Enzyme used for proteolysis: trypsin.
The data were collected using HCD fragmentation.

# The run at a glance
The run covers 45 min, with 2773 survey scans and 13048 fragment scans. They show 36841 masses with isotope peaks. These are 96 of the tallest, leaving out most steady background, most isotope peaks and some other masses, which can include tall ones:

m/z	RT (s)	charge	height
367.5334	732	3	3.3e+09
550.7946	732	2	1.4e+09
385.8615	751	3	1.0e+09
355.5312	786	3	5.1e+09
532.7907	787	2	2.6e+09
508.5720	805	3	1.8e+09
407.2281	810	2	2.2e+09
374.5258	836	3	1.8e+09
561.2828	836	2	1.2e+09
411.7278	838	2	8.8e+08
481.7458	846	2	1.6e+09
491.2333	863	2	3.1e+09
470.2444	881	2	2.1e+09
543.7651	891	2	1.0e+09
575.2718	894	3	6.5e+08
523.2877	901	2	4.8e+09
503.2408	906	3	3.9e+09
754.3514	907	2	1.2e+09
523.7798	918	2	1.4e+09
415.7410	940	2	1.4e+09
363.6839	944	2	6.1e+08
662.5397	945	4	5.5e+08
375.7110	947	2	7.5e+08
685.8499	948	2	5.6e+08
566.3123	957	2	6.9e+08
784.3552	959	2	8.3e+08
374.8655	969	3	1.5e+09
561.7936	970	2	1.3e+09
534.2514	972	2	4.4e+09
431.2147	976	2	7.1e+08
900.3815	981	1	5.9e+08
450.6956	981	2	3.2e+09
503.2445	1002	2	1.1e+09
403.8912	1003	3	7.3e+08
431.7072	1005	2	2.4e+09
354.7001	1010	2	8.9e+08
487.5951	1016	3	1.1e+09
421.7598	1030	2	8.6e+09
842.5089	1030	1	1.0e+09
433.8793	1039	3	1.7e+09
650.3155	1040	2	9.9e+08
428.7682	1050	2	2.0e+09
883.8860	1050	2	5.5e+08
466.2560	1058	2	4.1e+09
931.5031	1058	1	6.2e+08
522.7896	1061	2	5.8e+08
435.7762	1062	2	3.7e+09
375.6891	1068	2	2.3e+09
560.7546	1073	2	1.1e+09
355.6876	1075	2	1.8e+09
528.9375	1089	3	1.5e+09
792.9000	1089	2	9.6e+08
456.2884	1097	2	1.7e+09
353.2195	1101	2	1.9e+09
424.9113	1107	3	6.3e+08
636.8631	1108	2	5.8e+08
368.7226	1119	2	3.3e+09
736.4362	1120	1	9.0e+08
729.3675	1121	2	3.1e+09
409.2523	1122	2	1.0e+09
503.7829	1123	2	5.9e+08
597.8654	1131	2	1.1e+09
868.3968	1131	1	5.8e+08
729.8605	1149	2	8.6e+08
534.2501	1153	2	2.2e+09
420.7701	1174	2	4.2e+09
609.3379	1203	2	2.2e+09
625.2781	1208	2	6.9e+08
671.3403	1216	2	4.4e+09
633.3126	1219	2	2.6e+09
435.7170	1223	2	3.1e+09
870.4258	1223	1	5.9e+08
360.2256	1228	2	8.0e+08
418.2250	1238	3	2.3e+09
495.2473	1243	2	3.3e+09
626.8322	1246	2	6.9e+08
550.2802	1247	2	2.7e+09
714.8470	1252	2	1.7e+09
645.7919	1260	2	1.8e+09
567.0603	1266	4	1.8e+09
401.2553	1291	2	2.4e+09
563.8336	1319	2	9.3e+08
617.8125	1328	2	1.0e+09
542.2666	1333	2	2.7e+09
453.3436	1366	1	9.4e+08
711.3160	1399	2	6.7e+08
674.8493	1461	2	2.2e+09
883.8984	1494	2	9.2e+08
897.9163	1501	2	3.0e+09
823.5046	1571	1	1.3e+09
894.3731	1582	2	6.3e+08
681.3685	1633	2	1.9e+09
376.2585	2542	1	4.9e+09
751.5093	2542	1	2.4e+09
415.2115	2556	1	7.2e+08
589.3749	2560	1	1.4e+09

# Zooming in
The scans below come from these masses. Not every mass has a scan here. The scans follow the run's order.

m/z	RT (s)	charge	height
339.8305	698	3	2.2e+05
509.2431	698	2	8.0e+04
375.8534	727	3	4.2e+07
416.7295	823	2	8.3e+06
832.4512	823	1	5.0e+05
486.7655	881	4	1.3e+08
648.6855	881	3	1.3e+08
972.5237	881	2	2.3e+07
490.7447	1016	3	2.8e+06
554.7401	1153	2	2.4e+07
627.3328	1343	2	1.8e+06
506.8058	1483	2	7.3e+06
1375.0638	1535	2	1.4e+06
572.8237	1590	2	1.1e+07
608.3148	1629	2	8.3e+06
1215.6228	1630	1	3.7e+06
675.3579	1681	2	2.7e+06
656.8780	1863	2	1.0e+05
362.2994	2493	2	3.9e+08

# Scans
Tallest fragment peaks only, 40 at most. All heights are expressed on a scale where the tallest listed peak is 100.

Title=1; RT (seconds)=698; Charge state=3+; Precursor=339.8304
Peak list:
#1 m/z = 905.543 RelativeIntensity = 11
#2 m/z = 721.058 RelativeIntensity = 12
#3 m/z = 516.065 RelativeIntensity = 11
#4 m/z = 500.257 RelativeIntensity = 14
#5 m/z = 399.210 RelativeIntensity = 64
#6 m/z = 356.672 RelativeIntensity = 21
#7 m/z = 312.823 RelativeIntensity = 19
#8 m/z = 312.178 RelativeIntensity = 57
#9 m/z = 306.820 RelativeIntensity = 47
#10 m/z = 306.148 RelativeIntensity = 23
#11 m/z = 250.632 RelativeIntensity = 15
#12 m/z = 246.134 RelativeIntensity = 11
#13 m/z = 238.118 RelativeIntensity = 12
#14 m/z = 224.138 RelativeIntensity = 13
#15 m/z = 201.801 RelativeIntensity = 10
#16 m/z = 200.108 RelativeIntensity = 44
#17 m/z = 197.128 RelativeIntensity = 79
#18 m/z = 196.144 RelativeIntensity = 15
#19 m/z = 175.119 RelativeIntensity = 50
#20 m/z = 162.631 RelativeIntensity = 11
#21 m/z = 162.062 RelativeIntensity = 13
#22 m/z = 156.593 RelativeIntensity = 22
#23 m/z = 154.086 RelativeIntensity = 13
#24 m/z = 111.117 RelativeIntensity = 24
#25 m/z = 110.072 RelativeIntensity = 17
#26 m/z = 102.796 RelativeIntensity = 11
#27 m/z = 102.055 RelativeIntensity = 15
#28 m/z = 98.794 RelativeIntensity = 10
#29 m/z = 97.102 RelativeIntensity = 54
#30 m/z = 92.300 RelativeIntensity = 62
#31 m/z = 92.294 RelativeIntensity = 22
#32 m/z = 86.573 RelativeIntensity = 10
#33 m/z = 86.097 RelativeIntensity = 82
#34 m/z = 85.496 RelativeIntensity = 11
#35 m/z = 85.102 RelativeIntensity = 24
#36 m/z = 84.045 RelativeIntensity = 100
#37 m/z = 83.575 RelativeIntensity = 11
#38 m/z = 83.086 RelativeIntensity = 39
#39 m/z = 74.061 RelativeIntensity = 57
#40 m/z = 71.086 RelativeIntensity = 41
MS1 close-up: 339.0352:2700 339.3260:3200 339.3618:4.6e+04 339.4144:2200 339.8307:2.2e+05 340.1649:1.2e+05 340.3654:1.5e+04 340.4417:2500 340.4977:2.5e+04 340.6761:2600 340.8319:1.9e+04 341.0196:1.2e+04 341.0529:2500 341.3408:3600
Matches:
  QLM(+15.99)ETSHR, 0.95
Explained peaks: 175.119 (y1) | 312.178 (y2) | 156.593 (y2++) | 399.210 (y3) | 200.108 (y3++) | 500.257 (y4) | 250.632 (y4++) | 306.148 (y5-H2O++) | 224.138 (b2-H2O) | 74.061 (imm(T)) | 84.045 (imm(E-H2O)) | 86.097 (imm(L/I)) | 102.055 (imm(E)) | 110.072 (imm(H))

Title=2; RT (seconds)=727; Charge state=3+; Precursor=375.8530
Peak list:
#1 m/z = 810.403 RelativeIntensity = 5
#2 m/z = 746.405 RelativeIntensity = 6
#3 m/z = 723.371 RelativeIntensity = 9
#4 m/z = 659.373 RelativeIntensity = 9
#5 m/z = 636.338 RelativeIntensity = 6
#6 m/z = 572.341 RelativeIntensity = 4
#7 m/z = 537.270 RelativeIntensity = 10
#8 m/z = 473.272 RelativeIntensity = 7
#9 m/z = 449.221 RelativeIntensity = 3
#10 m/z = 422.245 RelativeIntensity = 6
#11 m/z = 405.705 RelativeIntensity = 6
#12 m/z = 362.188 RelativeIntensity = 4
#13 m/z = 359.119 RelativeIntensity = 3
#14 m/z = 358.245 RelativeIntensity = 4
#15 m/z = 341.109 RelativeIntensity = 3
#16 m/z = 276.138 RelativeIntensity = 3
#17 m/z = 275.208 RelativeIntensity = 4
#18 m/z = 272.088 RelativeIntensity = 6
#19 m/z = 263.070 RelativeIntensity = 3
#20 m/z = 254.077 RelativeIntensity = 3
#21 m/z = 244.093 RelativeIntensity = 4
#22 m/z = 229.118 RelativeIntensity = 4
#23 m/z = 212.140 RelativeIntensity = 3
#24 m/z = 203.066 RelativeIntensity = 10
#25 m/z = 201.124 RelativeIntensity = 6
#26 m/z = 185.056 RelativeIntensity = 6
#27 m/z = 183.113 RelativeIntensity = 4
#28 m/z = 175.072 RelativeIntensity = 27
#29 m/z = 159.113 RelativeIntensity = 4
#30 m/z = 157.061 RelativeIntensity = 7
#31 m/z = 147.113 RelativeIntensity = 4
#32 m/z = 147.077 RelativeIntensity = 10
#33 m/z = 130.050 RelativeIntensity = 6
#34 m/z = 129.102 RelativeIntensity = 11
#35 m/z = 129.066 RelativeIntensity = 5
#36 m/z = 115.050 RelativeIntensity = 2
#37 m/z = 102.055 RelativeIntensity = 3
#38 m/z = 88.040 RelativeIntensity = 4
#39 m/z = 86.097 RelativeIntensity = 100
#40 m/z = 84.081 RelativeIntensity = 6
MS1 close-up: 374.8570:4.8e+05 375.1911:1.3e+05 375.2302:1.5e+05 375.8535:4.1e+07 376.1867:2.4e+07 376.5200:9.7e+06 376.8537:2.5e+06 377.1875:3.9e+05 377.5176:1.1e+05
Matches: unassigned

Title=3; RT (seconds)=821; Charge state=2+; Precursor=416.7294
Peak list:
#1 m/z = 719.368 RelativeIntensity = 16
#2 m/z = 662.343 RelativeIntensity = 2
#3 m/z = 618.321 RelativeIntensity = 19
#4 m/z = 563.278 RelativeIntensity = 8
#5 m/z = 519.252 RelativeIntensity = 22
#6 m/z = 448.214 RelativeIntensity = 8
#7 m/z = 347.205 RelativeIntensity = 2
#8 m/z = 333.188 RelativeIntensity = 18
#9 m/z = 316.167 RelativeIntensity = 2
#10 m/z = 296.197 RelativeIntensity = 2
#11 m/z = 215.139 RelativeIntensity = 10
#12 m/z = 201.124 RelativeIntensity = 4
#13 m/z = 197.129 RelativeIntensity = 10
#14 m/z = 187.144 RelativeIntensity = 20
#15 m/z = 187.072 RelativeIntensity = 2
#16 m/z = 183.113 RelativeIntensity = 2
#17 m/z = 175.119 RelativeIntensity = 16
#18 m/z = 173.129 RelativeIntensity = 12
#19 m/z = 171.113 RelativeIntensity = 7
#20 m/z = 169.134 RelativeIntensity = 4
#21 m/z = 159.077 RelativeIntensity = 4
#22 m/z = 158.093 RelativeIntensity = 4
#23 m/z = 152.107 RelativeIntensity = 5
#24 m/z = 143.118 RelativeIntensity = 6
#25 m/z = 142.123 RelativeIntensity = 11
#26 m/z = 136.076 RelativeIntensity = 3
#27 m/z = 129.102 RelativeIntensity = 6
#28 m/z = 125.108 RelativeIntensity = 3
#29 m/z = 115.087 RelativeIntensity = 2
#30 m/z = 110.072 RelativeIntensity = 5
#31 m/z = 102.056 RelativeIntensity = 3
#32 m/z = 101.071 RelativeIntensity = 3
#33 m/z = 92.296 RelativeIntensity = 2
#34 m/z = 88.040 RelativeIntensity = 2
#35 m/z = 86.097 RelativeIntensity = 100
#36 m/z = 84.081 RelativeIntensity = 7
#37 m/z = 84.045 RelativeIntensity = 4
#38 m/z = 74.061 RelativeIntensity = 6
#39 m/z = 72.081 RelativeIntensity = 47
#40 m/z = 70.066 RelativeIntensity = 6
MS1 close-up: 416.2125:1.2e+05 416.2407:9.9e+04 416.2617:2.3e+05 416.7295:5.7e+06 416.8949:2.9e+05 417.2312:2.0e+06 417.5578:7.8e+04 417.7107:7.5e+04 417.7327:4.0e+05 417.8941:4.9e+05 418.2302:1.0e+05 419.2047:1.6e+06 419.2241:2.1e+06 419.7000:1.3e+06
Matches:
  LTVADSAR, 0.99
Explained peaks: 175.119 (y1) | 333.188 (y3) | 448.214 (y4) | 519.252 (y5) | 618.321 (y6) | 719.368 (y7) | 215.139 (b2) | 158.093 (y1-NH3) | 197.129 (b2-H2O) | 296.197 (b3-H2O) | 187.144 (a2) | 143.118 (internal VA-CO) | 159.077 (internal SA) | 171.113 (internal VA) | 173.129 (internal TV-CO) | 183.113 (internal TV-H2O) | 187.072 (internal AD) | 201.124 (internal TV) | 72.081 (imm(V)) | 74.061 (imm(T)) | 86.097 (imm(L/I)) | 88.040 (imm(D))

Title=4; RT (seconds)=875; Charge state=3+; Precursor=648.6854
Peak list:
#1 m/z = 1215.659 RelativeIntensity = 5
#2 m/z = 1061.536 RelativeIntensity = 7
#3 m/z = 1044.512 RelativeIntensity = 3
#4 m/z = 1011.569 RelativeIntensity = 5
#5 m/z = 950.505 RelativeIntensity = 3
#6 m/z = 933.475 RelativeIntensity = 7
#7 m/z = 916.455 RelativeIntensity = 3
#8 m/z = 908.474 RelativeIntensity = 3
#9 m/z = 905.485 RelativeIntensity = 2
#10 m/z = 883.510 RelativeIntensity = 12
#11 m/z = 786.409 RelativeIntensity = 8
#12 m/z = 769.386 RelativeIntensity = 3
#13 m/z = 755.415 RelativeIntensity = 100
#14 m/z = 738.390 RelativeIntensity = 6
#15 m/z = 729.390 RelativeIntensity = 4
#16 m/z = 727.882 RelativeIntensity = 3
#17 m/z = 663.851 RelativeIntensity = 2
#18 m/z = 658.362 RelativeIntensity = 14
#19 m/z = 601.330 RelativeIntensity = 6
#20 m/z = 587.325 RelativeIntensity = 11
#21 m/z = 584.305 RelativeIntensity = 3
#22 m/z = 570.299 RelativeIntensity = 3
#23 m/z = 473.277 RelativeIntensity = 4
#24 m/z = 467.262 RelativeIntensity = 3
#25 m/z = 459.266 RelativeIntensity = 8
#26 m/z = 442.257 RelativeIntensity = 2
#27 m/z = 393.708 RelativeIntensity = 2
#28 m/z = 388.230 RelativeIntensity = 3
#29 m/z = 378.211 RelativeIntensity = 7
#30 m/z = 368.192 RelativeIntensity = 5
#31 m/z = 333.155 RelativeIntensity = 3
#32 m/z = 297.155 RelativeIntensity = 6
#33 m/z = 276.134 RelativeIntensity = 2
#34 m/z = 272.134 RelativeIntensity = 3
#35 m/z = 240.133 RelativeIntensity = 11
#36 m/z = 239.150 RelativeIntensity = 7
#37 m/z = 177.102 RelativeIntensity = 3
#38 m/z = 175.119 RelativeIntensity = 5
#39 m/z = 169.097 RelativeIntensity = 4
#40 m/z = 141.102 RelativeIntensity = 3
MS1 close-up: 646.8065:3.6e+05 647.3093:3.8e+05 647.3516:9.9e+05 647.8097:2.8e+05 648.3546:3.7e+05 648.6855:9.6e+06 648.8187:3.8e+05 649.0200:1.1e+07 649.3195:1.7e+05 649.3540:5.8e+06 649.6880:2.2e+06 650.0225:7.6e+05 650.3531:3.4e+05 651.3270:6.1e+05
Matches:
  KGSSLQQGFQKPAQAVNR, 0.99
Explained peaks: 175.119 (y1) | 388.230 (y3) | 459.266 (y4) | 587.325 (y5) | 658.362 (y6) | 755.415 (y7) | 378.211 (y7++) | 883.510 (y8) | 442.257 (y8++) | 1011.569 (y9) | 1215.659 (y11) | 908.474 (y17++) | 601.330 (b6) | 729.390 (b7) | 786.409 (b8) | 393.708 (b8++) | 933.475 (b9) | 1061.536 (b10) | 272.134 (y2-NH3) | 570.299 (y5-NH3) | 738.390 (y7-NH3) | 663.851 (y12-NH3++) | 727.882 (y13-NH3++) | 169.097 (b2-NH3) | 584.305 (b6-NH3) | 769.386 (b8-NH3) | 916.455 (b9-NH3) | 1044.512 (b10-NH3) | 905.485 (a9) | 276.134 (internal FQ) | 297.155 (internal PAQ) | 333.155 (internal QGF) | 368.192 (internal PAQA) | 467.262 (internal PAQAV)

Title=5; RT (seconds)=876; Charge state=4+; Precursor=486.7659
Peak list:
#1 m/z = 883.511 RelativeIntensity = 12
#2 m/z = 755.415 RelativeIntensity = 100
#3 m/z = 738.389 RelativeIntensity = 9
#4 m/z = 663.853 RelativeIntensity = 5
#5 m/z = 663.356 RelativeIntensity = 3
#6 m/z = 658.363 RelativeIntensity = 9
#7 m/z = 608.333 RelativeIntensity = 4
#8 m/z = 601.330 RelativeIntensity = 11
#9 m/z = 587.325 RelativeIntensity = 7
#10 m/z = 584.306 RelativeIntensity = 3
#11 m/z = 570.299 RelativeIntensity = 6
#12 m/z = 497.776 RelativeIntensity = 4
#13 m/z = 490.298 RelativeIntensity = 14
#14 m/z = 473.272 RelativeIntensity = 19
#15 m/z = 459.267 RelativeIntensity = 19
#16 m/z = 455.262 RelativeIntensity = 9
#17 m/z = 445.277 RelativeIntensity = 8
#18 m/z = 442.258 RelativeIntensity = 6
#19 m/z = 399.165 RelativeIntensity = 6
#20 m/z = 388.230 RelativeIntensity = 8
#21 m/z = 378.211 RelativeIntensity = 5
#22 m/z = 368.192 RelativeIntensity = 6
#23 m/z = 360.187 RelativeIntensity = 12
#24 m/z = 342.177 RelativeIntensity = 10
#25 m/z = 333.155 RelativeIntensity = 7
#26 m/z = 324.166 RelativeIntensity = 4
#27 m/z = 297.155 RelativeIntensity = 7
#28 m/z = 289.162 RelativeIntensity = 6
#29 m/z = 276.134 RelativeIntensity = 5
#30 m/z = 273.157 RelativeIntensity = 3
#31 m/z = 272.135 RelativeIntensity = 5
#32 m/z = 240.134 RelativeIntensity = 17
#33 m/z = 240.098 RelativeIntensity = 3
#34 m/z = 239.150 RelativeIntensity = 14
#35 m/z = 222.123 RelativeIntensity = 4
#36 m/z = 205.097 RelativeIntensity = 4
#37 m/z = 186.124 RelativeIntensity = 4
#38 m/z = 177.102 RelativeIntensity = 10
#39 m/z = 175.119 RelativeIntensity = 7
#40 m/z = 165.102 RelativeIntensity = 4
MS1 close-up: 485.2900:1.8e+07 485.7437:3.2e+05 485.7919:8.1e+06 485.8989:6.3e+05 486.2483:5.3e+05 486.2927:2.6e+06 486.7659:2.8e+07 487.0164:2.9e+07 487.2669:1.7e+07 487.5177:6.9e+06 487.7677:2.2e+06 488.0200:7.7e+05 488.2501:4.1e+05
Same neutral mass as scan 4, in a different charge state and at about the same time. Recurring here: that scan's y3, y4, y5, y6, y7, y7++, y8 and y8++.
Matches:
  KGSSLQQGFQKPAQAVNR, 0.99
Explained peaks: 175.119 (y1) | 289.162 (y2) | 388.230 (y3) | 459.267 (y4) | 587.325 (y5) | 658.363 (y6) | 755.415 (y7) | 378.211 (y7++) | 883.511 (y8) | 442.258 (y8++) | 608.333 (y11++) | 186.124 (b2) | 273.157 (b3) | 360.187 (b4) | 473.272 (b5) | 601.330 (b6) | 272.135 (y2-NH3) | 570.299 (y5-NH3) | 738.389 (y7-NH3) | 497.776 (y9-NH3++) | 663.853 (y12-NH3++) | 342.177 (b4-H2O) | 455.262 (b5-H2O) | 584.306 (b6-NH3) | 445.277 (a5) | 177.102 (internal GF-CO) | 205.097 (internal GF) | 276.134 (internal FQ) | 297.155 (internal PAQ) | 333.155 (internal QGF) | 368.192 (internal PAQA)

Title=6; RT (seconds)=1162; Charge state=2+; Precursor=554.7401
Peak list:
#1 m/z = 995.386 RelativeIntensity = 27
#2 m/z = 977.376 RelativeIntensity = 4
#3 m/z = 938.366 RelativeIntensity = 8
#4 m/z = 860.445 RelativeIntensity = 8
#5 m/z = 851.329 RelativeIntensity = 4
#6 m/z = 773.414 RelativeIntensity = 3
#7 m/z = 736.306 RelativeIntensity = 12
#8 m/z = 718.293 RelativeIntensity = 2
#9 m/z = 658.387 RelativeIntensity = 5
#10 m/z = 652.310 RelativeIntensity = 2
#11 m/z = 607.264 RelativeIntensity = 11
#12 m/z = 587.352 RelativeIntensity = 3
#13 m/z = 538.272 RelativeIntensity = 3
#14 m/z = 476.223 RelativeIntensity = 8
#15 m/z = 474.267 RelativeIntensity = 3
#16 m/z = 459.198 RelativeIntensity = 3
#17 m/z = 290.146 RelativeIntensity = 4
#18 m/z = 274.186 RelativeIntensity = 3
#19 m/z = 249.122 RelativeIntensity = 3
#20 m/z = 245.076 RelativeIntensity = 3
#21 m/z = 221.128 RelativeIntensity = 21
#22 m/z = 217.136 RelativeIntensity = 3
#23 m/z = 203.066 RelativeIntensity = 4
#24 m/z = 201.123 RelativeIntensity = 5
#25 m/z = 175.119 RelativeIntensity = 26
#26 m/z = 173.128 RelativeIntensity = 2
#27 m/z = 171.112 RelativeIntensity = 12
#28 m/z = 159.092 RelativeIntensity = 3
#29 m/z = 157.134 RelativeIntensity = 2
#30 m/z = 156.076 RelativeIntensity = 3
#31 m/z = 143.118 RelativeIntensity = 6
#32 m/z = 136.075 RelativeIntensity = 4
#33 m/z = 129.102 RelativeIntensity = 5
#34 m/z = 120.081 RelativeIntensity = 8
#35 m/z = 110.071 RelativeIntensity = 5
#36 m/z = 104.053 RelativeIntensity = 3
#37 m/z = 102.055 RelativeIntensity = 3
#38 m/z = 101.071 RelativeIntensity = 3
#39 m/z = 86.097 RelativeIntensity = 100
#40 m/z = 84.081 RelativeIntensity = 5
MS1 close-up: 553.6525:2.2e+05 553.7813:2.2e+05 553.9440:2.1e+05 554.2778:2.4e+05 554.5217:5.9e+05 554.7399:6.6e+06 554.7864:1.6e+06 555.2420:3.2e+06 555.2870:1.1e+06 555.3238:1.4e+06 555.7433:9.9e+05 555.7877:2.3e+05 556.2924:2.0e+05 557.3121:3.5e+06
Matches:
  IGSDEMWDR, 0.99
Explained peaks: 175.119 (y1) | 290.146 (y2) | 476.223 (y3) | 607.264 (y4) | 736.306 (y5) | 851.329 (y6) | 938.366 (y7) | 995.386 (y8) | 171.112 (b2) | 459.198 (y3-NH3) | 718.293 (y5-H2O) | 977.376 (y8-H2O) | 143.118 (a2) | 203.066 (internal SD) | 245.076 (internal DE) | 86.097 (imm(L/I)) | 102.055 (imm(E)) | 104.053 (imm(M)) | 159.092 (imm(W))

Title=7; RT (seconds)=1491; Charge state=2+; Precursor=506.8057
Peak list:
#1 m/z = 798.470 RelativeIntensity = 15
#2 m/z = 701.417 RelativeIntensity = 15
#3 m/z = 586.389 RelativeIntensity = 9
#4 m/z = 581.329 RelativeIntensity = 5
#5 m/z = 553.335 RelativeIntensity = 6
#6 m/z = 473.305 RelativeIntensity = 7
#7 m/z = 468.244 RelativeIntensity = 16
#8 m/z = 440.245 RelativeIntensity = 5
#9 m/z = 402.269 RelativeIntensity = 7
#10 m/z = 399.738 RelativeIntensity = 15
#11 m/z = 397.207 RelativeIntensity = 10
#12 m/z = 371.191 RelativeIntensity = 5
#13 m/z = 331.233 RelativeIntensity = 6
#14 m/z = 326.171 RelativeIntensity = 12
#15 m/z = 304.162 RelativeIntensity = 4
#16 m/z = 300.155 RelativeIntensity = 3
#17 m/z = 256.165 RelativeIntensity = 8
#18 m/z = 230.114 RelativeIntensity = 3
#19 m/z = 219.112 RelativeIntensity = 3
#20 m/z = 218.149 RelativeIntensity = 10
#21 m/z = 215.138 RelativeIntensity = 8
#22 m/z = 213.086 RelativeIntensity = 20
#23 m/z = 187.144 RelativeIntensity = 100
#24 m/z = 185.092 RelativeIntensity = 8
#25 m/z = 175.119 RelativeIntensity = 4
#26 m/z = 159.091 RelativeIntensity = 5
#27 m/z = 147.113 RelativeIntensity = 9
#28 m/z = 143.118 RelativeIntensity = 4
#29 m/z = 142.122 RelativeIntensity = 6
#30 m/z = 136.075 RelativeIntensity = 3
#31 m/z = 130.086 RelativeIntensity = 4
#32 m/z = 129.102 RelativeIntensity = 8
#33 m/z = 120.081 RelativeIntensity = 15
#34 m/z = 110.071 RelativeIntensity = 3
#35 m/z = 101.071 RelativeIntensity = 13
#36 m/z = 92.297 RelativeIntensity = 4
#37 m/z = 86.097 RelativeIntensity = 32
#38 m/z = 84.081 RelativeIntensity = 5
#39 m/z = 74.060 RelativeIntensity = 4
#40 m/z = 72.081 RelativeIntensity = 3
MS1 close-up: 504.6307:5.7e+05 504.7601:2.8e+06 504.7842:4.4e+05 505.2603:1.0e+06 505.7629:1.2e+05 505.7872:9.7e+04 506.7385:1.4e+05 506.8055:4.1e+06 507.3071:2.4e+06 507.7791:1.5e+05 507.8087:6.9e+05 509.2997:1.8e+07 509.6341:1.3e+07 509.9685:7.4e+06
Matches:
  TIPDLAALAK, 0.99
Explained peaks: 147.113 (y1) | 218.149 (y2) | 331.233 (y3) | 402.269 (y4) | 473.305 (y5) | 586.389 (y6) | 701.417 (y7) | 798.470 (y8) | 399.738 (y8++) | 215.138 (b2) | 129.102 (y1-H2O) | 130.086 (y1-NH3) | 74.060 (a1) | 187.144 (a2) | 185.092 (internal PD-CO) | 213.086 (internal PD) | 256.165 (internal LAA) | 300.155 (internal DLA) | 326.171 (internal IPD) | 371.191 (internal DLAA) | 397.207 (internal PDLA) | 468.244 (internal PDLAA) | 581.329 (internal PDLAAL) | 84.081 (imm(K-NH3)) | 86.097 (imm(L/I))

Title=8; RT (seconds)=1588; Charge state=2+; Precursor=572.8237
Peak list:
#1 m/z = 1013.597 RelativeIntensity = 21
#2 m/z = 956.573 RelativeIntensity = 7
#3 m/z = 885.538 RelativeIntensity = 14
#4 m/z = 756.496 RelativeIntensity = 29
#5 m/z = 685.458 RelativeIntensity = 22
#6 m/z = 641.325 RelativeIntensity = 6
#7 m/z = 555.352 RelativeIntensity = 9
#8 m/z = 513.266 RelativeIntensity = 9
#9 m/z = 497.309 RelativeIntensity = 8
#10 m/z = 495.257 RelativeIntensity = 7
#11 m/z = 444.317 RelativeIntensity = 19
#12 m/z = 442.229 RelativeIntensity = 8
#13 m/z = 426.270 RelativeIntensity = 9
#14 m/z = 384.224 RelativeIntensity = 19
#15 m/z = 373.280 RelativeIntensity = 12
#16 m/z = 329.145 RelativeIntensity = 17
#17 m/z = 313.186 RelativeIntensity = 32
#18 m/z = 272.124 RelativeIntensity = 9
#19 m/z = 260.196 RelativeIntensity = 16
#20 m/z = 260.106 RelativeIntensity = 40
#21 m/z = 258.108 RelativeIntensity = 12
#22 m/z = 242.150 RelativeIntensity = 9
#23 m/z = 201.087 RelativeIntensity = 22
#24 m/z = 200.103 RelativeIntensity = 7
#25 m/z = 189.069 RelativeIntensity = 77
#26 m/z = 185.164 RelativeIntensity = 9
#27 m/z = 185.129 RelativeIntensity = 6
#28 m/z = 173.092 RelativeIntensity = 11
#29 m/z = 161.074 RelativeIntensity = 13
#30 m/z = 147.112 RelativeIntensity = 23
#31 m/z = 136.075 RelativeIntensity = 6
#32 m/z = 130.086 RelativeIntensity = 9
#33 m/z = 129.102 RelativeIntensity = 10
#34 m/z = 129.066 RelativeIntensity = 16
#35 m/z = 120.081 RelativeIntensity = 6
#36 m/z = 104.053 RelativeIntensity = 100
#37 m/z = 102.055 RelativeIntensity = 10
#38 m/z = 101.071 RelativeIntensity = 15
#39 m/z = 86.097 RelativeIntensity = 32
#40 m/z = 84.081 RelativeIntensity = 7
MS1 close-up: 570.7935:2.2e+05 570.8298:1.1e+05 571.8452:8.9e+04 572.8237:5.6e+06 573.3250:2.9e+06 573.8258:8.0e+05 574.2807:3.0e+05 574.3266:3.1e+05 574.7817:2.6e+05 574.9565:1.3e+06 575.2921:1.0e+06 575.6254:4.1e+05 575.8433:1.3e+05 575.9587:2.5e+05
Matches:
  MGAEAIQALLK, 0.99
Explained peaks: 147.112 (y1) | 260.196 (y2) | 373.280 (y3) | 444.317 (y4) | 685.458 (y6) | 756.496 (y7) | 885.538 (y8) | 956.573 (y9) | 1013.597 (y10) | 189.069 (b2) | 260.106 (b3) | 129.102 (y1-H2O) | 130.086 (y1-NH3) | 555.352 (y5-NH3) | 161.074 (a2) | 129.066 (internal GA) | 173.092 (internal AE-CO) | 185.129 (internal AI) | 200.103 (internal QA) | 201.087 (internal AE) | 242.150 (internal IQ) | 258.108 (internal GAE) | 272.124 (internal AEA) | 313.186 (internal AIQ) | 329.145 (internal GAEA) | 384.224 (internal AIQA) | 426.270 (internal IQAL) | 442.229 (internal EAIQ) | 84.081 (imm(K-NH3)) | 86.097 (imm(L/I)) | 101.071 (imm(Q)) | 102.055 (imm(E)) | 104.053 (imm(M))

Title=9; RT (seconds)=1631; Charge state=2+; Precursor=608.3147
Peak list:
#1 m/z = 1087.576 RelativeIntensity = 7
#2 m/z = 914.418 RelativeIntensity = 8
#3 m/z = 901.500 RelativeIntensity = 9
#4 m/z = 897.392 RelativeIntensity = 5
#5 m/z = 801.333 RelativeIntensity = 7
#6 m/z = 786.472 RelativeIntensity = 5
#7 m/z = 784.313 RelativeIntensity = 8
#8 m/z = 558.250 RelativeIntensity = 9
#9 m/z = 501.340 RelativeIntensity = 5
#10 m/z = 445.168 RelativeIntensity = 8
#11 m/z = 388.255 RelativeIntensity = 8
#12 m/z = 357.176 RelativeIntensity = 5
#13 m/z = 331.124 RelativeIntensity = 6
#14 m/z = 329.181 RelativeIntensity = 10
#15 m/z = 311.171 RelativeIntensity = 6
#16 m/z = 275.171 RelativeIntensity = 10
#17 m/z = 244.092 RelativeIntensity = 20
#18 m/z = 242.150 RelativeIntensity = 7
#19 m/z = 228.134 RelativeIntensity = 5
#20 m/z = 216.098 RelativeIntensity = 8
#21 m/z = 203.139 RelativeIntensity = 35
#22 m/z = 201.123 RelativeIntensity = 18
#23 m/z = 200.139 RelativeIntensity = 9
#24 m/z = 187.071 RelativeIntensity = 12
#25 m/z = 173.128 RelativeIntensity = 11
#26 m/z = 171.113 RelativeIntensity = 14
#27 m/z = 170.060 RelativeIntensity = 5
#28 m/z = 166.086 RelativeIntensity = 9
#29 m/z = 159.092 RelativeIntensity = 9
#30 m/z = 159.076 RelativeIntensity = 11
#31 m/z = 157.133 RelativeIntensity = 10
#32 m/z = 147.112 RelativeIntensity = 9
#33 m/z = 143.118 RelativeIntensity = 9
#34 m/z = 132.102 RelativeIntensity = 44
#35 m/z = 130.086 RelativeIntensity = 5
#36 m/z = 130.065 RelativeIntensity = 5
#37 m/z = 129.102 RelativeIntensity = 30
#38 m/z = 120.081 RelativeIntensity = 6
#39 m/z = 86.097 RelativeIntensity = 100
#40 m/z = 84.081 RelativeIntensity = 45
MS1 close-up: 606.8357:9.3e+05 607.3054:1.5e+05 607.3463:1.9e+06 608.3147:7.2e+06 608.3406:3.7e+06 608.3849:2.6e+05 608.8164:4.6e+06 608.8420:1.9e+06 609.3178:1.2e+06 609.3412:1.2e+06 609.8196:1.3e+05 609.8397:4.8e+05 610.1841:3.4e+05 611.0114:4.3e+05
Matches:
  DAGINTDNIVAL, 0.99
Explained peaks: 132.102 (y1) | 203.139 (y2) | 187.071 (b2) | 244.092 (b3) | 357.176 (b4) | 801.333 (b8) | 914.418 (b9) | 784.313 (b8-NH3) | 897.392 (b9-NH3) | 159.076 (a2) | 216.098 (a3) | 329.181 (a4) | 143.118 (internal GI-CO) | 171.113 (internal GI) | 200.139 (internal IN-CO) | 228.134 (internal IN) | 242.150 (internal AGI) | 331.124 (internal NTD) | 445.168 (internal NTDN) | 86.097 (imm(L/I))

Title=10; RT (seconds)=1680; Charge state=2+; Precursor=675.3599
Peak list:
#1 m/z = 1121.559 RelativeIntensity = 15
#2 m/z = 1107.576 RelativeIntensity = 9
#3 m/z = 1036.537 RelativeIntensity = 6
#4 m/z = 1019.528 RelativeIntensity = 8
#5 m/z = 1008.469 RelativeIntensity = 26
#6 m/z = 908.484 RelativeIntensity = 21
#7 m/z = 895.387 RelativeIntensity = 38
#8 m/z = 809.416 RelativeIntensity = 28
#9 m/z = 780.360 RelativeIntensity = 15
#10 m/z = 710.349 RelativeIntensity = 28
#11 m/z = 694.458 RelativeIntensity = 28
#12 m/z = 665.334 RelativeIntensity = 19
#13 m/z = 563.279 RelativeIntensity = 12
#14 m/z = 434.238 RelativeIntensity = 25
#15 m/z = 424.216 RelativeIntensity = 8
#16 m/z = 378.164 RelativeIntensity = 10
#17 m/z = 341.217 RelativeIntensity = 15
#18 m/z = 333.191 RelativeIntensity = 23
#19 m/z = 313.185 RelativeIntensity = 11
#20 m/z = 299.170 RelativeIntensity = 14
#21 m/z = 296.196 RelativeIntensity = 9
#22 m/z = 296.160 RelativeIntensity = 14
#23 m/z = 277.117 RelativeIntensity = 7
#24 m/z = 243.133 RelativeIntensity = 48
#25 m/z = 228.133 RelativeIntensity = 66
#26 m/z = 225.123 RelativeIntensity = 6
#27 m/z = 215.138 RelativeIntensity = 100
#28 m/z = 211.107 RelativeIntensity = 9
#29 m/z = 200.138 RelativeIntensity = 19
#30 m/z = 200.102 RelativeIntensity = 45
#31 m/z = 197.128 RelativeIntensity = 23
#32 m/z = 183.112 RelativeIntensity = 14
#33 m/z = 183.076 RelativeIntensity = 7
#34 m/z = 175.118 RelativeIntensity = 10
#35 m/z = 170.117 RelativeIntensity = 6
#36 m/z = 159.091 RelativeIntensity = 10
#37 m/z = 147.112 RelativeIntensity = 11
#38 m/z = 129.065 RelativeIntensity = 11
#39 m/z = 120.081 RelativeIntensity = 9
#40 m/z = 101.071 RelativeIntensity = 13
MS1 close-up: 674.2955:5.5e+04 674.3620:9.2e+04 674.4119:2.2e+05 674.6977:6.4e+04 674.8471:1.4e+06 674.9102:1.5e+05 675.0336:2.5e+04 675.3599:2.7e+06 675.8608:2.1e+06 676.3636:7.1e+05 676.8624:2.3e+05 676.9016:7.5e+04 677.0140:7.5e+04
Matches:
  EIAQVVFETWK, 0.99
Explained peaks: 147.112 (y1) | 333.191 (y2) | 434.238 (y3) | 563.279 (y4) | 710.349 (y5) | 809.416 (y6) | 908.484 (y7) | 1036.537 (y8) | 1107.576 (y9) | 243.133 (b2) | 225.123 (b2-H2O) | 296.160 (b3-H2O) | 424.216 (b4-H2O) | 215.138 (a2) | 200.102 (internal AQ) | 277.117 (internal FE) | 299.170 (internal AQV) | 313.185 (internal IAQ) | 378.164 (internal FET) | 101.071 (imm(Q)) | 120.081 (imm(F)) | 159.091 (imm(W))
Another precursor seems to contribute: INLLDDNQFTR/2 at m/z 674.85, with 175.118 (y1) | 228.133 (b2) | 341.217 (b3) | 665.334 (y5) | 780.360 (y6) | 895.387 (y7) | 1008.469 (y8) | 1121.559 (y9)

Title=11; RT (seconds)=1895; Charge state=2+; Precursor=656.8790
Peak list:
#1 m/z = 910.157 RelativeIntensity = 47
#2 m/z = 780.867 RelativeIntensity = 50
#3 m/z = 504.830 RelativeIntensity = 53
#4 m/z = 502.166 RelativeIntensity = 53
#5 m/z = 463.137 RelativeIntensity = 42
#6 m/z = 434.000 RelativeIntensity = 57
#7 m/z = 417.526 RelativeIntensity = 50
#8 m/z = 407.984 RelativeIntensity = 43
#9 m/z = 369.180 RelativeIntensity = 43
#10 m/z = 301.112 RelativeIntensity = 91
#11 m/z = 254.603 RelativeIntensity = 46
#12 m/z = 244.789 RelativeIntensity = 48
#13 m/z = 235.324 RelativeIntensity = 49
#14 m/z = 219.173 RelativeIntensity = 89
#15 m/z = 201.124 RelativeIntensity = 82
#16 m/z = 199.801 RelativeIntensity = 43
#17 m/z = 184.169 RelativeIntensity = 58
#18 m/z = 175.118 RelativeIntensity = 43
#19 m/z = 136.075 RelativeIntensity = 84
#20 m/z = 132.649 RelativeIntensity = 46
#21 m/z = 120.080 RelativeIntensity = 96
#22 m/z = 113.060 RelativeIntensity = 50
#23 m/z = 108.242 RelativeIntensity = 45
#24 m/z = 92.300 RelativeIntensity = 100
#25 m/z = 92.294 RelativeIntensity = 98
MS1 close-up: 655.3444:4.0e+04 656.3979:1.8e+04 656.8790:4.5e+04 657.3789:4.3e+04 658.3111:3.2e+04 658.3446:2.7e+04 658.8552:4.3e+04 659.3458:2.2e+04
Matches: no reliable match

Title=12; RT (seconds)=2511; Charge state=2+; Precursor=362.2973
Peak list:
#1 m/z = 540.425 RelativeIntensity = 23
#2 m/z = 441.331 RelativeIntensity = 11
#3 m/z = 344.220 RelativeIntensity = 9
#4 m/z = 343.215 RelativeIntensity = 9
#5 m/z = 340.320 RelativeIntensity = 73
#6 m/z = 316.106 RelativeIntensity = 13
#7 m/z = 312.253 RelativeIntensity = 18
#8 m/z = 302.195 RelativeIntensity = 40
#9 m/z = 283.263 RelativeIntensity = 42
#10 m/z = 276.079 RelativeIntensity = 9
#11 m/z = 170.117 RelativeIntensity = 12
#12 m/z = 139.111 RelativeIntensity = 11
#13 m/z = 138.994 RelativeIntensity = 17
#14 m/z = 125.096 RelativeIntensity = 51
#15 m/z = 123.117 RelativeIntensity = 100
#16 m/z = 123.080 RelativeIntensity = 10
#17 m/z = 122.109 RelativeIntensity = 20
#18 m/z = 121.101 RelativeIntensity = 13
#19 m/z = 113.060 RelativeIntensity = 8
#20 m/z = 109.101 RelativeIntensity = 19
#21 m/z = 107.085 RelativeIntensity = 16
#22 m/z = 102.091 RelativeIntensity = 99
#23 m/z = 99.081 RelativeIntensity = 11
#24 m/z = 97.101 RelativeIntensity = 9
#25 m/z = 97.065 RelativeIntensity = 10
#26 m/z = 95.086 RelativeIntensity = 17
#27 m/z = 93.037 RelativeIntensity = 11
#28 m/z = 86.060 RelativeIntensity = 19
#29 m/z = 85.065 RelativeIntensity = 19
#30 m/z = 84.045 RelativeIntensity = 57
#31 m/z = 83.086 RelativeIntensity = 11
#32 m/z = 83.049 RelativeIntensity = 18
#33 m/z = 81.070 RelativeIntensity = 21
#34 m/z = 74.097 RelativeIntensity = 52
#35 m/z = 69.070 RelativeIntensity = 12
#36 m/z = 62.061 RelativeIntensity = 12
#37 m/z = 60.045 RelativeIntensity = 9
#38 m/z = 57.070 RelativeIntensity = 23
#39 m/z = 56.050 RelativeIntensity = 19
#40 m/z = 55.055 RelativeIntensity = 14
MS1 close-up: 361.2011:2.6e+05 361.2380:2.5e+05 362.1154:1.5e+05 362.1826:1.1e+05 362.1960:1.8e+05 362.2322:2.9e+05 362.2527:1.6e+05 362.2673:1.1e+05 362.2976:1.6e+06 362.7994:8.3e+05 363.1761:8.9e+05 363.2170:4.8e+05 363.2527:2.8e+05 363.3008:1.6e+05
Matches: none found

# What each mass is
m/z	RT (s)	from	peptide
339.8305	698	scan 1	QLM(+15.99)ETSHR
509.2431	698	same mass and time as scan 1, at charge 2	QLM(+15.99)ETSHR
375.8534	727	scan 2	unknown
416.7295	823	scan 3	LTVADSAR
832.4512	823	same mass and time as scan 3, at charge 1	LTVADSAR
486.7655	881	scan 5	KGSSLQQGFQKPAQAVNR
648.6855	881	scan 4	KGSSLQQGFQKPAQAVNR
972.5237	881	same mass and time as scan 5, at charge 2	KGSSLQQGFQKPAQAVNR
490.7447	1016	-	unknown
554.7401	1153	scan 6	IGSDEMWDR
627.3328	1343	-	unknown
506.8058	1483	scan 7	TIPDLAALAK
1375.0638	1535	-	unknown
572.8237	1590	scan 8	MGAEAIQALLK
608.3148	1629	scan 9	DAGINTDNIVAL
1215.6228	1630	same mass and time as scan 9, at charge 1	DAGINTDNIVAL
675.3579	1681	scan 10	EIAQVVFETWK
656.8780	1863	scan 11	unknown
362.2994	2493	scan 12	unknown